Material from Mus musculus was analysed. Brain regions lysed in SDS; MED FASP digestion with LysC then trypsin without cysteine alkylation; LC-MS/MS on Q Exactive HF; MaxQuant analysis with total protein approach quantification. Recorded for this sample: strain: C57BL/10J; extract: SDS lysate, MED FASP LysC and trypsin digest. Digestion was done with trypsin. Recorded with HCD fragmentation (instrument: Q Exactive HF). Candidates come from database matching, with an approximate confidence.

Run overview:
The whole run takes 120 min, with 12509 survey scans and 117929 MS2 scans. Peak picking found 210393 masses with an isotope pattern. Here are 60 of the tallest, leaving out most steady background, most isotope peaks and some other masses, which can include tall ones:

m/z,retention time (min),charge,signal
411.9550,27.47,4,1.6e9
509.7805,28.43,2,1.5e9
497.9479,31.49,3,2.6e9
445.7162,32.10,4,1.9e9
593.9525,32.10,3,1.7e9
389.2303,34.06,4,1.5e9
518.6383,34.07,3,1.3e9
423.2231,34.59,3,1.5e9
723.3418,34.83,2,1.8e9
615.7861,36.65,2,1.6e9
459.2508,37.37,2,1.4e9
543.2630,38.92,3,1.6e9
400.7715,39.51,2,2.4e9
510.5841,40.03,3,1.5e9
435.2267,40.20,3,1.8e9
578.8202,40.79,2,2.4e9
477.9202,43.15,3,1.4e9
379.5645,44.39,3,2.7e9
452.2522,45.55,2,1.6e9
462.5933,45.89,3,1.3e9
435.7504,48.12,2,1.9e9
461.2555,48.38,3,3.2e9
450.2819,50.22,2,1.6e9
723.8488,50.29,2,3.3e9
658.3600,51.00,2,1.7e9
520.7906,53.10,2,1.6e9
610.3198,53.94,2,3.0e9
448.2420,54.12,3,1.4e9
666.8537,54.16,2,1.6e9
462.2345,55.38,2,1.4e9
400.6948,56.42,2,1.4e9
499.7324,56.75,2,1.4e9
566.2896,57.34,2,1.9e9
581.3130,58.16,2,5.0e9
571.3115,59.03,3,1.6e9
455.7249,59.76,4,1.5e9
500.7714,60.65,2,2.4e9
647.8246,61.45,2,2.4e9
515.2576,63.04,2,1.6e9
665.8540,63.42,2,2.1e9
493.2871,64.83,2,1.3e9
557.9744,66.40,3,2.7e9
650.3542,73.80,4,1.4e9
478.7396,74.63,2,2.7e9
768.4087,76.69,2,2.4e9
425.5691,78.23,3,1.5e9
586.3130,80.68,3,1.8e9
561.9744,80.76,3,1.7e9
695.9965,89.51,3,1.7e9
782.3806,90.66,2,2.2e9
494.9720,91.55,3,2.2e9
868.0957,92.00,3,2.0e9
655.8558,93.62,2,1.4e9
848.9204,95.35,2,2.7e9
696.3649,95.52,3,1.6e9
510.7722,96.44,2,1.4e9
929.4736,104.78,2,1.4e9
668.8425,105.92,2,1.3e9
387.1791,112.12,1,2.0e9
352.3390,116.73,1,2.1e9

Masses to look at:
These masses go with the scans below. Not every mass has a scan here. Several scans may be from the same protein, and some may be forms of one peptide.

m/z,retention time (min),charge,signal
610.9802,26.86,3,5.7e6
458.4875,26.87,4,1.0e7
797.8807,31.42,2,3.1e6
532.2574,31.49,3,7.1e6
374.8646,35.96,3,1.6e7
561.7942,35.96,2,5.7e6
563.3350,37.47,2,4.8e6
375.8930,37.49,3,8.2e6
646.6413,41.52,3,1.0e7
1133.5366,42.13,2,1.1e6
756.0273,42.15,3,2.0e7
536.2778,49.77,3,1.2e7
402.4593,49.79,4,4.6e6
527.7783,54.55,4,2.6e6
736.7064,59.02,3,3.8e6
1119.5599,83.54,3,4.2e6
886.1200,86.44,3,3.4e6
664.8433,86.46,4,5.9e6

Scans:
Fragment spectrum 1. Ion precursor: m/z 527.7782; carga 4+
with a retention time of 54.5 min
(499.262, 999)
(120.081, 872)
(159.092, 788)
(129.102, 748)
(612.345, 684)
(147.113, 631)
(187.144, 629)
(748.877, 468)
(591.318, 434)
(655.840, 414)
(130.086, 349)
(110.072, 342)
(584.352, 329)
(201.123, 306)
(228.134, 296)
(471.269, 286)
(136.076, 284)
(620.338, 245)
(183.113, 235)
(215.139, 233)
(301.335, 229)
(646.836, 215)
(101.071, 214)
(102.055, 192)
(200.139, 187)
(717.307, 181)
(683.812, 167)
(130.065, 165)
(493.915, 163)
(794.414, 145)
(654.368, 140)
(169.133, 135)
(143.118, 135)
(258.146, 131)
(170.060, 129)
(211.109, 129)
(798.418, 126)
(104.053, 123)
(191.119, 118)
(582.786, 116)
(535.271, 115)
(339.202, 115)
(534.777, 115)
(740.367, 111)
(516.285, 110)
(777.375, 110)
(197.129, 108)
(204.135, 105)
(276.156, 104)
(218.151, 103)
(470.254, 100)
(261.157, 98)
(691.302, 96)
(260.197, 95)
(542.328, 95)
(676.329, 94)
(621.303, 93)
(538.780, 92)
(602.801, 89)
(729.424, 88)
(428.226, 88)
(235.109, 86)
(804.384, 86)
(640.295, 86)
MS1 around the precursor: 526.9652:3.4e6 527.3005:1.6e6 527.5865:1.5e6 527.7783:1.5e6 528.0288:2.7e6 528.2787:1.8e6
Top hit: AREAAIWELEERHLQEK (prob. 0.99)
From: STE20-like serine/threonine-protein kinase (Slk, O54988)
Interpreted peaks: y1 at 147.113, y2 at 276.156, y7^2 at 470.254, y8^2 at 534.777, y9^2 at 591.318, y10^2 at 655.840, y11^2 at 748.877, b4 at 428.226, b5 at 499.262, b6 at 612.345, b7 at 798.418, y1-H2O at 129.102, y1-NH3 at 130.086, y2-H2O at 258.146, y10-H2O^2 at 646.836, y11-NH3^2 at 740.367, a5 at 471.269, a6 at 584.352, Imm-Q at 101.071, Imm-E at 102.055, Imm-H at 110.072, Imm-W at 159.092

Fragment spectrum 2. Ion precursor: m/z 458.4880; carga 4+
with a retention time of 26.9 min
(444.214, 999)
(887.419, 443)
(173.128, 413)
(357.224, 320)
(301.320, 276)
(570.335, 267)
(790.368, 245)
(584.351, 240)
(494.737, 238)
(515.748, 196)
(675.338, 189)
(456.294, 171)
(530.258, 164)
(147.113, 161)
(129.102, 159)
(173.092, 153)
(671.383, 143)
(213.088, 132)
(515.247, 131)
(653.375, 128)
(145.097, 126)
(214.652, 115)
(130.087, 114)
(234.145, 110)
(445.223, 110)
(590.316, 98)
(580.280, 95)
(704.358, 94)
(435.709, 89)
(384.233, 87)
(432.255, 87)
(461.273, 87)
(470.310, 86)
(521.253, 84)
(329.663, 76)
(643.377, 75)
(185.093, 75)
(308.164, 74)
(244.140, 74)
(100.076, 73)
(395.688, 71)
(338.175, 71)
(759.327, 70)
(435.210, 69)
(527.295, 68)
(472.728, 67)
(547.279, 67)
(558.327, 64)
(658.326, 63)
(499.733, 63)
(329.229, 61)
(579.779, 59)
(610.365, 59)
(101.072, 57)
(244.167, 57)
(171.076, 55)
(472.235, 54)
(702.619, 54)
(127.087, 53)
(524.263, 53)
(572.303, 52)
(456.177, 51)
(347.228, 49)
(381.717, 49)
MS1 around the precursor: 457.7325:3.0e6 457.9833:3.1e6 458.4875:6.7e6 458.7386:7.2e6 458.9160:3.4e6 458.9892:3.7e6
Top hit: SLRINSTATPDQDREK (prob. 0.99)
From: STE20-like serine/threonine-protein kinase (Slk, O54988)
Interpreted peaks: y1 at 147.113, y3 at 432.255, y4 at 547.279, y5 at 675.338, y5^2 at 338.175, y6 at 790.368, y6^2 at 395.688, y7 at 887.419, y7^2 at 444.214, y8^2 at 494.737, y9^2 at 530.258, b3 at 357.224, b4 at 470.310, b5 at 584.351, b6 at 671.383, y1-H2O at 129.102, y1-NH3 at 130.087, y5-NH3^2 at 329.663, y7-H2O^2 at 435.210, y9-H2O^2 at 521.253, b6-H2O at 653.375, a2 at 173.128, a3 at 329.229, int TA-CO at 145.097, int TA at 173.092, int PD-CO at 185.093, int PD at 213.088, int RIN at 384.233, Imm-Q at 101.072
Likely interfering peptide: SRLVNTNENLSK (3+), giving y2 at 234.145, b2 at 244.140, y3 at 347.228, b4 at 456.294, y4 at 461.273, b5 at 570.335, y5 at 590.316, y6 at 704.358

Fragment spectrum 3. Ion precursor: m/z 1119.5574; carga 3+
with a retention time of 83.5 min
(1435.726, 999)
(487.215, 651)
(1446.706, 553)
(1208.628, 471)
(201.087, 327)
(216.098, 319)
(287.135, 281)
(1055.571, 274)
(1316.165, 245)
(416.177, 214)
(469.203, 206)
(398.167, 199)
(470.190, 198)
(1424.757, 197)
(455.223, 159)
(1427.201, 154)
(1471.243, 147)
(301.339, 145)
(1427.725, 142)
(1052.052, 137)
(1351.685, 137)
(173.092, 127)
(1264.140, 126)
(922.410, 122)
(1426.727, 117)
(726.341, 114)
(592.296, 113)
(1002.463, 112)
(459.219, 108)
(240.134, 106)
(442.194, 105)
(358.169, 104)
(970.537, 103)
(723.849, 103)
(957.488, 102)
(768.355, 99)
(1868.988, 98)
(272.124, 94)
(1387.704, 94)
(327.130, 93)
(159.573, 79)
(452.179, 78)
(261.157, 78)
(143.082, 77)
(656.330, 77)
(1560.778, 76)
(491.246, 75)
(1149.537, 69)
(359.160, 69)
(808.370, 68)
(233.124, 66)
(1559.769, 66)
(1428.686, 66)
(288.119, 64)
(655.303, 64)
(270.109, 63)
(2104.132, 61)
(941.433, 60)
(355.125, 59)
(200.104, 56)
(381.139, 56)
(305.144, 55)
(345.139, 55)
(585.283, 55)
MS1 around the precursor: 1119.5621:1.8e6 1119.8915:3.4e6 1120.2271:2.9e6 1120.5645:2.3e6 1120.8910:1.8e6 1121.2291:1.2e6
Top hit: AESQAPAASQPSEPHPVLIPSININSETTENK (prob. 0.99)
From: STE20-like serine/threonine-protein kinase (Slk, O54988)
Interpreted peaks: y2 at 261.157, y4 at 491.246, y5 at 592.296, y7 at 808.370, y8 at 922.410, y10 at 1149.537, y13 at 1446.706, y17 at 1868.988, y19^2 at 1052.052, y22^2 at 1208.628, y24^2 at 1316.165, y25^2 at 1351.685, y27^2 at 1435.726, y28^2 at 1471.243, b2 at 201.087, b3 at 288.119, b4 at 416.177, b5 at 487.215, b7 at 655.303, b8 at 726.341, b10 at 941.433, y13-H2O at 1428.686, y23-NH3^2 at 1264.140, y27-H2O^2 at 1426.727, b3-H2O at 270.109, b4-H2O at 398.167, b5-H2O at 469.203, b5-NH3 at 470.190, a2 at 173.092, a5 at 459.219, int AA at 143.082, int QA at 200.104, int SQ at 216.098, int APA at 240.134, int SQA at 287.135, int ESQ-H2O at 327.130, int ESQ at 345.139, int AASQ at 358.169, int QPSE at 442.194, int PAASQ at 455.223

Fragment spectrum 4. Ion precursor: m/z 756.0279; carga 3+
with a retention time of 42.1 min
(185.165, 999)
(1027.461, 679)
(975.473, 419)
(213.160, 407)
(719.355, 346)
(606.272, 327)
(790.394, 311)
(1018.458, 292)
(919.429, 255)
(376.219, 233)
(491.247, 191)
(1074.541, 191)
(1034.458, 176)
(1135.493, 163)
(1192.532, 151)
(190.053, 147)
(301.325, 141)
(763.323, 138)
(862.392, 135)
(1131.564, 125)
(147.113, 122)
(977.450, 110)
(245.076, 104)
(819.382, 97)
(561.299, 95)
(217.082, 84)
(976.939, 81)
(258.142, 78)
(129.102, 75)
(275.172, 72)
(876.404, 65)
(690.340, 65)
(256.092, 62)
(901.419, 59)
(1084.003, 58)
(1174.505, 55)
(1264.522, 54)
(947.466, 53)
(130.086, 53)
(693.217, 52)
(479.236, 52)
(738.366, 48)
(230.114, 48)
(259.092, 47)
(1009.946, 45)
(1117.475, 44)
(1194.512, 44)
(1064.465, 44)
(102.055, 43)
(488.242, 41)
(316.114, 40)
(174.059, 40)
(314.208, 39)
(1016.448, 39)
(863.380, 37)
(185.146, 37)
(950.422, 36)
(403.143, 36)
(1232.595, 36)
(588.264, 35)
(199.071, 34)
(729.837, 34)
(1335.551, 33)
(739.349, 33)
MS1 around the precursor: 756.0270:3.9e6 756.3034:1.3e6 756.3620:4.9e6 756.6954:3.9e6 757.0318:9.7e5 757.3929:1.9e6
Top hit: VITSDRSSEVGTDEALDDTQK (prob. 0.99)
From: STE20-like serine/threonine-protein kinase (Slk, O54988)
Interpreted peaks: y1 at 147.113, y2 at 275.172, y3 at 376.219, y4 at 491.247, y5 at 606.272, y6 at 719.355, y7 at 790.394, y8 at 919.429, y9 at 1034.458, y11 at 1192.532, y18^2 at 976.939, y19^2 at 1027.461, y20^2 at 1084.003, b2 at 213.160, b3 at 314.208, b9 at 975.473, b9^2 at 488.242, b10 at 1074.541, b11 at 1131.564, y1-H2O at 129.102, y1-NH3 at 130.086, y2-NH3 at 258.142, y5-H2O at 588.264, y8-H2O at 901.419, y9-H2O at 1016.448, y19-H2O^2 at 1018.458, b9-H2O^2 at 479.236, b14-H2O^2 at 729.837, a2 at 185.165, int SE-H2O at 199.071, int SE at 217.082, int TQ at 230.114, int DE at 245.076, int DEA at 316.114, int GTDE at 403.143, Imm-E at 102.055

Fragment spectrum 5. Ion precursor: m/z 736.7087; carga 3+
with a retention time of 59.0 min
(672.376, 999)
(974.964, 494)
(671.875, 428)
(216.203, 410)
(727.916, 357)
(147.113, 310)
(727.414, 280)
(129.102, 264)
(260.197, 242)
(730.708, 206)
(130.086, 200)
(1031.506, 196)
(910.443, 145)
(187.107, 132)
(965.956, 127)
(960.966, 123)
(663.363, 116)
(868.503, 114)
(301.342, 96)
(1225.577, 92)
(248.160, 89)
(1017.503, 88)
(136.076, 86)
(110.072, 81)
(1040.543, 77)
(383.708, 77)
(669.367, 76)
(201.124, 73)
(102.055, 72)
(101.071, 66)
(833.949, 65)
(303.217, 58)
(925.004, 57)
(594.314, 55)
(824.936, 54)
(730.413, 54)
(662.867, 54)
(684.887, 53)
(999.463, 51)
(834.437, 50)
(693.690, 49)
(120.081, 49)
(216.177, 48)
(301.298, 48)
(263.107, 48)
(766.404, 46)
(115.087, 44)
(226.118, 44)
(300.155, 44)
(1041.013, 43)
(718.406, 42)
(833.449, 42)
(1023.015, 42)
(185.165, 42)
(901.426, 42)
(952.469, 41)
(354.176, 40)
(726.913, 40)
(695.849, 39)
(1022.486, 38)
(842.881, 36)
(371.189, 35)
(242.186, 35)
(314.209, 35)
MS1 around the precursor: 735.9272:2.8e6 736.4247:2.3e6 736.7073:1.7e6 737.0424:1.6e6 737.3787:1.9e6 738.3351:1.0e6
Top hit: ETEQMQRYNQRLIEELK (prob. 0.80); something else (prob. 0.20)
From: STE20-like serine/threonine-protein kinase (Slk, O54988), if the peptide is right
Interpreted peaks: y1 at 147.113, y2 at 260.197, y16^3 at 693.690, b14^2 at 910.443, b15^2 at 974.964, b16^2 at 1031.506, y1-H2O at 129.102, y1-NH3 at 130.086, y2-H2O at 242.186, b15-H2O^2 at 965.956, a1 at 102.055, precursor-H2O^3 at 730.708, Imm-Q at 101.071, Imm-Y at 136.076

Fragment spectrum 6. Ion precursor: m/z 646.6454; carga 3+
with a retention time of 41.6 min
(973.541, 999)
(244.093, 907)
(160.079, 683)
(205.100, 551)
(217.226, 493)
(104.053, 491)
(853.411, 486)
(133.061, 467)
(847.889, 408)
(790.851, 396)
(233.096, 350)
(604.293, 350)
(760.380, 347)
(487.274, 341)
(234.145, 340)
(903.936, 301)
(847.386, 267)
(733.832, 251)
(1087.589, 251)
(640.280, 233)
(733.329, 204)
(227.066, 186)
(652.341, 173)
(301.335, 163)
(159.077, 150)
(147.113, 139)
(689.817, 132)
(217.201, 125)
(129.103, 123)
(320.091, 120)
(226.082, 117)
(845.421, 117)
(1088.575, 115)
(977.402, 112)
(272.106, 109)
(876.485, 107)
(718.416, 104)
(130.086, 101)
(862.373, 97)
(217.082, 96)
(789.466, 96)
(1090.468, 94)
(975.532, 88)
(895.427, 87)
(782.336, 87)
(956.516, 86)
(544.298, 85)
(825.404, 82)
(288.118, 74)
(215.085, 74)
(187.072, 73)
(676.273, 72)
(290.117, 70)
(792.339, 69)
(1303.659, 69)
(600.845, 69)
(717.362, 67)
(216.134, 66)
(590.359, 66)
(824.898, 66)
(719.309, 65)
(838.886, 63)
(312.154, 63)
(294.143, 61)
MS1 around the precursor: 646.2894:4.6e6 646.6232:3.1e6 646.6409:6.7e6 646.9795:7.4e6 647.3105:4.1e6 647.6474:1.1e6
Top hit: MTGESECLNPSAQSRISK (prob. 0.90)
From: STE20-like serine/threonine-protein kinase (Slk, O54988)
Interpreted peaks: y1 at 147.113, y2 at 234.145, y5 at 590.359, y6 at 718.416, y7 at 789.466, y8 at 876.485, y9 at 973.541, y9^2 at 487.274, y10 at 1087.589, y10^2 at 544.298, y11^2 at 600.845, y12 at 1303.659, y12^2 at 652.341, y14^2 at 760.380, y15^2 at 824.898, y16^2 at 853.411, y17^2 at 903.936, b2 at 233.096, b3 at 290.117, y1-H2O at 129.103, y1-NH3 at 130.086, y2-H2O at 216.134, y9-NH3 at 956.516, y17-NH3^2 at 895.427, b2-H2O at 215.085, b3-H2O at 272.106, a2 at 205.100, int TG at 159.077, int GE at 187.072, int ES at 217.082, int TGE at 288.118, int SEC at 320.091, Imm-M at 104.053, y15^2 M+1 at 825.404

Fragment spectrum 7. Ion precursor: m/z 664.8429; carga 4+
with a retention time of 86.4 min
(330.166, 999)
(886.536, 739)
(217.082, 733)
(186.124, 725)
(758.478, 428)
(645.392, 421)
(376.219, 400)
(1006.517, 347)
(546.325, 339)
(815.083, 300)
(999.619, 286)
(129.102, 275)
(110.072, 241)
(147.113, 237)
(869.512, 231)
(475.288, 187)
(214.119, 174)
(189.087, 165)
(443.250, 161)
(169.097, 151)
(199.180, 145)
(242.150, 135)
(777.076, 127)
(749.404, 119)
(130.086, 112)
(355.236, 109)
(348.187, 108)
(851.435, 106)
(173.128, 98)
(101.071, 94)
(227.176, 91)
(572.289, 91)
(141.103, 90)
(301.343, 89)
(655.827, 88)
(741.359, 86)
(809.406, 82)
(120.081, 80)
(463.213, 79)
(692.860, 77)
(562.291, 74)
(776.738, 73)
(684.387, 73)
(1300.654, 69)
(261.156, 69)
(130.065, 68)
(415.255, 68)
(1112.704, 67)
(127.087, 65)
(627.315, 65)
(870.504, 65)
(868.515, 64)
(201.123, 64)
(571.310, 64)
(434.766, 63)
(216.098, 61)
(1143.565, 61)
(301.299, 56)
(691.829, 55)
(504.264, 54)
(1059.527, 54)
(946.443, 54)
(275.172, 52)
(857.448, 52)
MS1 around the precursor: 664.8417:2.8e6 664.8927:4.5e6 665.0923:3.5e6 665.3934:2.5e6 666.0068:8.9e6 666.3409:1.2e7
Top hit: NVDARWTTSQLLQHPFVTVDSNK (prob. 0.99)
From: STE20-like serine/threonine-protein kinase (Slk, O54988)
Interpreted peaks: y1 at 147.113, y2 at 261.156, y3 at 348.187, y4 at 463.213, y5 at 562.291, y9 at 1006.517, y10 at 1143.565, y10^2 at 572.289, y12^2 at 692.860, y13^2 at 749.404, y20^3 at 776.738, y21^3 at 815.083, b2 at 214.119, y1-H2O at 129.102, y1-NH3 at 130.086, y11-H2O^2 at 627.315, a2 at 186.124, int QLL at 355.236, Imm-Q at 101.071, Imm-H at 110.072, Imm-F at 120.081, y20^3 M+1 at 777.076

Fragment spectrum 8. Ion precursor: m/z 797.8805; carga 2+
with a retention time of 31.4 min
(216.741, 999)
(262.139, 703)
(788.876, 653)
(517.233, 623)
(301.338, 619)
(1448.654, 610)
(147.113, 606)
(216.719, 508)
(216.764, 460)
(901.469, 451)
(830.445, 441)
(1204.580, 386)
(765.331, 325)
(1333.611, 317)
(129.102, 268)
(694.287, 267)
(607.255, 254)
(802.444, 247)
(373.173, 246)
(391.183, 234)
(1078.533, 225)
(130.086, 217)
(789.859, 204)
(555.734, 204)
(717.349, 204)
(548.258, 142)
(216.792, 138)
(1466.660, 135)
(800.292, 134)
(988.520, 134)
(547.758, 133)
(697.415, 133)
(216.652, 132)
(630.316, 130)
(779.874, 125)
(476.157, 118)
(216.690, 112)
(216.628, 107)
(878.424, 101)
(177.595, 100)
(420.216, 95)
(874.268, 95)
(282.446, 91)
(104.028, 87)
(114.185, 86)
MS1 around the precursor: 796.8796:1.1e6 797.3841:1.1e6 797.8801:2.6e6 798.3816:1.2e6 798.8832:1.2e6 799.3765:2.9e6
Top hit: RASSDLSIASSEEDK (prob. 0.99)
From: STE20-like serine/threonine-protein kinase (Slk, O54988)
Interpreted peaks: y1 at 147.113, y2 at 262.139, y3 at 391.183, y5 at 607.255, y6 at 694.287, y7 at 765.331, y8 at 878.424, y10 at 1078.533, b5 at 517.233, b6 at 630.316, b7 at 717.349, b8 at 830.445, b9 at 901.469, b10 at 988.520, b12 at 1204.580, b13 at 1333.611, b14 at 1448.654, y1-H2O at 129.102, y1-NH3 at 130.086, y3-H2O at 373.173, a8 at 802.444, precursor-H2O^2 at 788.876

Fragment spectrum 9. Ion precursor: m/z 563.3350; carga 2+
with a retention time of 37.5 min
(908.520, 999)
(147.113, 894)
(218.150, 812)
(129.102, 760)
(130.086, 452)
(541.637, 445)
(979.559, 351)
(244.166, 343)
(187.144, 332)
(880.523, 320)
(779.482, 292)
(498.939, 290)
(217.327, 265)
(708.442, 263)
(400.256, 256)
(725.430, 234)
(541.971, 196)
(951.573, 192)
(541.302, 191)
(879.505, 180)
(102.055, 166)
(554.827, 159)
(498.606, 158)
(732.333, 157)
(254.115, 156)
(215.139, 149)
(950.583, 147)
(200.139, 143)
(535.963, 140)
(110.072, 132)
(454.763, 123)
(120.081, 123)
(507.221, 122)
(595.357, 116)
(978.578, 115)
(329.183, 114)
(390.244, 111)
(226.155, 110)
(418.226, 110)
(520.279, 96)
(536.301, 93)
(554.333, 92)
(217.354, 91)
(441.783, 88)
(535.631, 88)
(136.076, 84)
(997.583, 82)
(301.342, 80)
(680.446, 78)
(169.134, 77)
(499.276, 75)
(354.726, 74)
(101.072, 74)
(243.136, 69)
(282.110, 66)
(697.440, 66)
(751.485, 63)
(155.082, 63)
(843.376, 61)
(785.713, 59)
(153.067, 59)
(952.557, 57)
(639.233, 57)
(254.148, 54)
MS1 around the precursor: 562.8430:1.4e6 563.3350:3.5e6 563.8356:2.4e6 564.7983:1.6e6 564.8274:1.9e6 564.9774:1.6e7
Top hit: PVRELIAEAK (prob. 0.99)
From: STE20-like serine/threonine-protein kinase (Slk, O54988)
Interpreted peaks: y1 at 147.113, y2 at 218.150, y4 at 418.226, b5 at 595.357, b6 at 708.442, b6^2 at 354.726, b7 at 779.482, b7^2 at 390.244, b8 at 908.520, b8^2 at 454.763, b9 at 979.559, y1-H2O at 129.102, y1-NH3 at 130.086, y2-H2O at 200.139, y3-H2O at 329.183, a2 at 169.134, a6 at 680.446, a7 at 751.485, a8 at 880.523, precursor-H2O^2 at 554.333, precursor-NH3^2 at 554.827, int EL-CO at 215.139, int EL at 243.136, Imm-E at 102.055

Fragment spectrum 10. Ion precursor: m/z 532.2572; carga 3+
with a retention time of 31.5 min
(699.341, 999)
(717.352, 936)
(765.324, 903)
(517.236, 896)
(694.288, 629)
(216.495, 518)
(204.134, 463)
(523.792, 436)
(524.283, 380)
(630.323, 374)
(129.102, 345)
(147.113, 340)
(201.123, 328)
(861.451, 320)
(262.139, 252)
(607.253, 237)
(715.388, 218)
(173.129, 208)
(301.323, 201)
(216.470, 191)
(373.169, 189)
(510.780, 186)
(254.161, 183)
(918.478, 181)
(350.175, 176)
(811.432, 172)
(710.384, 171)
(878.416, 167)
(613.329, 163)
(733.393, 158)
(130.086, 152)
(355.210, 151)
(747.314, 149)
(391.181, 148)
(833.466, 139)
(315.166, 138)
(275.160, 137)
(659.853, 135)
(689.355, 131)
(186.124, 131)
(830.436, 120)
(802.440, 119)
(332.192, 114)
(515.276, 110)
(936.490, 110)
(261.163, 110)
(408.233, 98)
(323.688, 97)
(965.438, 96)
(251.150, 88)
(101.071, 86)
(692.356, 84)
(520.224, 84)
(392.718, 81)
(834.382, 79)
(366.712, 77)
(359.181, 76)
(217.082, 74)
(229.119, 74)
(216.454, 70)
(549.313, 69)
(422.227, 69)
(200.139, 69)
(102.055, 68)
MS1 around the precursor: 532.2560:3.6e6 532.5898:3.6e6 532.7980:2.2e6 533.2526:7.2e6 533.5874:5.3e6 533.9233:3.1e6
Same neutral mass as scan 8, at another charge and at about the same time. Shared peaks include scan 8's b8, y1, y2, y3, y5, y6, y7 and y8.
Top hit: RASSDLSIASSEEDK (prob. 0.99)
From: STE20-like serine/threonine-protein kinase (Slk, O54988)
Interpreted peaks: y1 at 147.113, y2 at 262.139, y3 at 391.181, y4 at 520.224, y5 at 607.253, y6 at 694.288, y7 at 765.324, y8 at 878.416, y9 at 965.438, b5 at 517.236, b6 at 630.323, b7 at 717.352, b7^2 at 359.181, b8 at 830.436, y1-H2O at 129.102, y1-NH3 at 130.086, y3-H2O at 373.169, y7-H2O at 747.314, b7-H2O at 699.341, b7-H2O^2 at 350.175, a7 at 689.355, a8 at 802.440, int LS-CO at 173.129, int LS at 201.123, int SE at 217.082, int DL at 229.119, Imm-E at 102.055

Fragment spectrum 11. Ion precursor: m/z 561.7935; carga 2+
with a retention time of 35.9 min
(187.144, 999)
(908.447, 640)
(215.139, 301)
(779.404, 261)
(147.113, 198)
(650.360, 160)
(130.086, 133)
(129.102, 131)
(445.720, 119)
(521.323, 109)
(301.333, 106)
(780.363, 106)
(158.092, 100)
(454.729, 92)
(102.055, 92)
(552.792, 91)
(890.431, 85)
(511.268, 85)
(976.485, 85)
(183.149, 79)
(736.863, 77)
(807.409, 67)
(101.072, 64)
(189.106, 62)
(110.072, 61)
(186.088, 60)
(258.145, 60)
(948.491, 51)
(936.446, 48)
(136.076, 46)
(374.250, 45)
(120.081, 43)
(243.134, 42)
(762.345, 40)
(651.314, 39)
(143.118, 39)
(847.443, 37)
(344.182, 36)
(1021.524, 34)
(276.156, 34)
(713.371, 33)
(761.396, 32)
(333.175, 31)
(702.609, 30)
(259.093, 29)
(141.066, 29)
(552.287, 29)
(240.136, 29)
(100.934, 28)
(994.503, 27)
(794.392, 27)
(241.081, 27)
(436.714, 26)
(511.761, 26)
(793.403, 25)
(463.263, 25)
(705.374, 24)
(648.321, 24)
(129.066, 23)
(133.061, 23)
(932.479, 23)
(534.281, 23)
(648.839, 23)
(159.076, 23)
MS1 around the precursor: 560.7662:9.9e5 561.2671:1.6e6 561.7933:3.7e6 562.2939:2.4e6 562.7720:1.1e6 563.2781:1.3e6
Top hit: TLEEEFARK (prob. 0.99)
From: STE20-like serine/threonine-protein kinase (Slk, O54988)
Interpreted peaks: y1 at 147.113, y3 at 374.250, y4 at 521.323, y5 at 650.360, y6 at 779.404, y7 at 908.447, y7^2 at 454.729, y8 at 1021.524, y8^2 at 511.268, b2 at 215.139, b3 at 344.182, b8 at 976.485, y1-H2O at 129.102, y1-NH3 at 130.086, y6-H2O at 761.396, y7-H2O at 890.431, y7-H2O^2 at 445.720, a2 at 187.144, precursor-H2O^2 at 552.792, int EE-H2O at 241.081, int LE at 243.134, int EE at 259.093, Imm-E at 102.055, Imm-F at 120.081

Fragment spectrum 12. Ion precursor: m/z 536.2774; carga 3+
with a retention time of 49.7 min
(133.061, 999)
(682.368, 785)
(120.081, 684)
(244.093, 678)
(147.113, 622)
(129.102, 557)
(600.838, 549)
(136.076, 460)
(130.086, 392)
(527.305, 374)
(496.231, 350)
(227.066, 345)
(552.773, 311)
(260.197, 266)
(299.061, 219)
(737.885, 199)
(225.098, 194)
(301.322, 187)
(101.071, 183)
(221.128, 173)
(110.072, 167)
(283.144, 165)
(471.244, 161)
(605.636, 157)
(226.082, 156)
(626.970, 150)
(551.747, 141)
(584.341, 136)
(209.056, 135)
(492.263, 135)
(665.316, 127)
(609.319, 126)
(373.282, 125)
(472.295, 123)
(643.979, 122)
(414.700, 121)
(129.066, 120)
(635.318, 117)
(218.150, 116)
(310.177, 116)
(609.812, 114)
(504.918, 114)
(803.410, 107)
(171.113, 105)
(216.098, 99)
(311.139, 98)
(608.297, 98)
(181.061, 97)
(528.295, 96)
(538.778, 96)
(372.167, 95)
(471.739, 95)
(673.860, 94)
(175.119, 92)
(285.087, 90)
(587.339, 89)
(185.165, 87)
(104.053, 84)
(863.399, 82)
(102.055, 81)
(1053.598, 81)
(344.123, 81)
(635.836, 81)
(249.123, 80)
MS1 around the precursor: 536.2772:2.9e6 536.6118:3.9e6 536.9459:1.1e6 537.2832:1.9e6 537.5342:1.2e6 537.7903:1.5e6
Top hit: DQYFMQRHQLLK (prob. 0.99)
From: STE20-like serine/threonine-protein kinase (Slk, O54988)
Interpreted peaks: y1 at 147.113, y2 at 260.197, y3 at 373.282, y8 at 1053.598, y8^2 at 527.305, y9^2 at 600.838, y10^2 at 682.368, b2 at 244.093, y1-H2O at 129.102, y1-NH3 at 130.086, y10-NH3^2 at 673.860, y11-NH3^2 at 737.885, b2-H2O at 226.082, b2-NH3 at 227.066, b10-H2O^2 at 665.316, a2 at 216.098, int YF-CO at 283.144, int YF at 311.139, Imm-Q at 101.071, Imm-M at 104.053, Imm-H at 110.072, Imm-F at 120.081, Imm-Y at 136.076

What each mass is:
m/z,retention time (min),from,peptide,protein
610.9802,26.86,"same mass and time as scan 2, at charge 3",SLRINSTATPDQDREK,Slk
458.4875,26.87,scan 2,SLRINSTATPDQDREK,Slk
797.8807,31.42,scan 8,RASSDLSIASSEEDK,Slk
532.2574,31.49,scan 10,RASSDLSIASSEEDK,Slk
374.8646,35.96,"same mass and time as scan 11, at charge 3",TLEEEFARK,Slk
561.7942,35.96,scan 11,TLEEEFARK,Slk
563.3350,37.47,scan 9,PVRELIAEAK,Slk
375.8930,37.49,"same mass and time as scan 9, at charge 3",PVRELIAEAK,Slk
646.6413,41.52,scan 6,MTGESECLNPSAQSRISK,Slk
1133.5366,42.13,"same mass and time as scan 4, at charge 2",VITSDRSSEVGTDEALDDTQK,Slk
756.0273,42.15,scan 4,VITSDRSSEVGTDEALDDTQK,Slk
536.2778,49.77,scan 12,DQYFMQRHQLLK,Slk
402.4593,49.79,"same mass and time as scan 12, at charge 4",DQYFMQRHQLLK,Slk
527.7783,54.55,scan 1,AREAAIWELEERHLQEK,Slk
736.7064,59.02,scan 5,ETEQMQRYNQRLIEELK (uncertain),"Slk, if the peptide is right"
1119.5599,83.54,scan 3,AESQAPAASQPSEPHPVLIPSININSETTENK,Slk
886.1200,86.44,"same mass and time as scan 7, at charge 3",NVDARWTTSQLLQHPFVTVDSNK,Slk
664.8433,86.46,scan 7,NVDARWTTSQLLQHPFVTVDSNK,Slk

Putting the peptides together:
- Scans 1, 2, 3, 4, 6, 7, 8, 9, 10, 11 and 12: 10 peptides of STE20-like serine/threonine-protein kinase (Slk, O54988). These scans cover residues 276-308, 338-352, 536-556, 690-721, 1001-1017, 1027-1038, 1087-1102, 1186-1194 and 1204-1221 of its 1233 residues. Scan 5 may belong here too.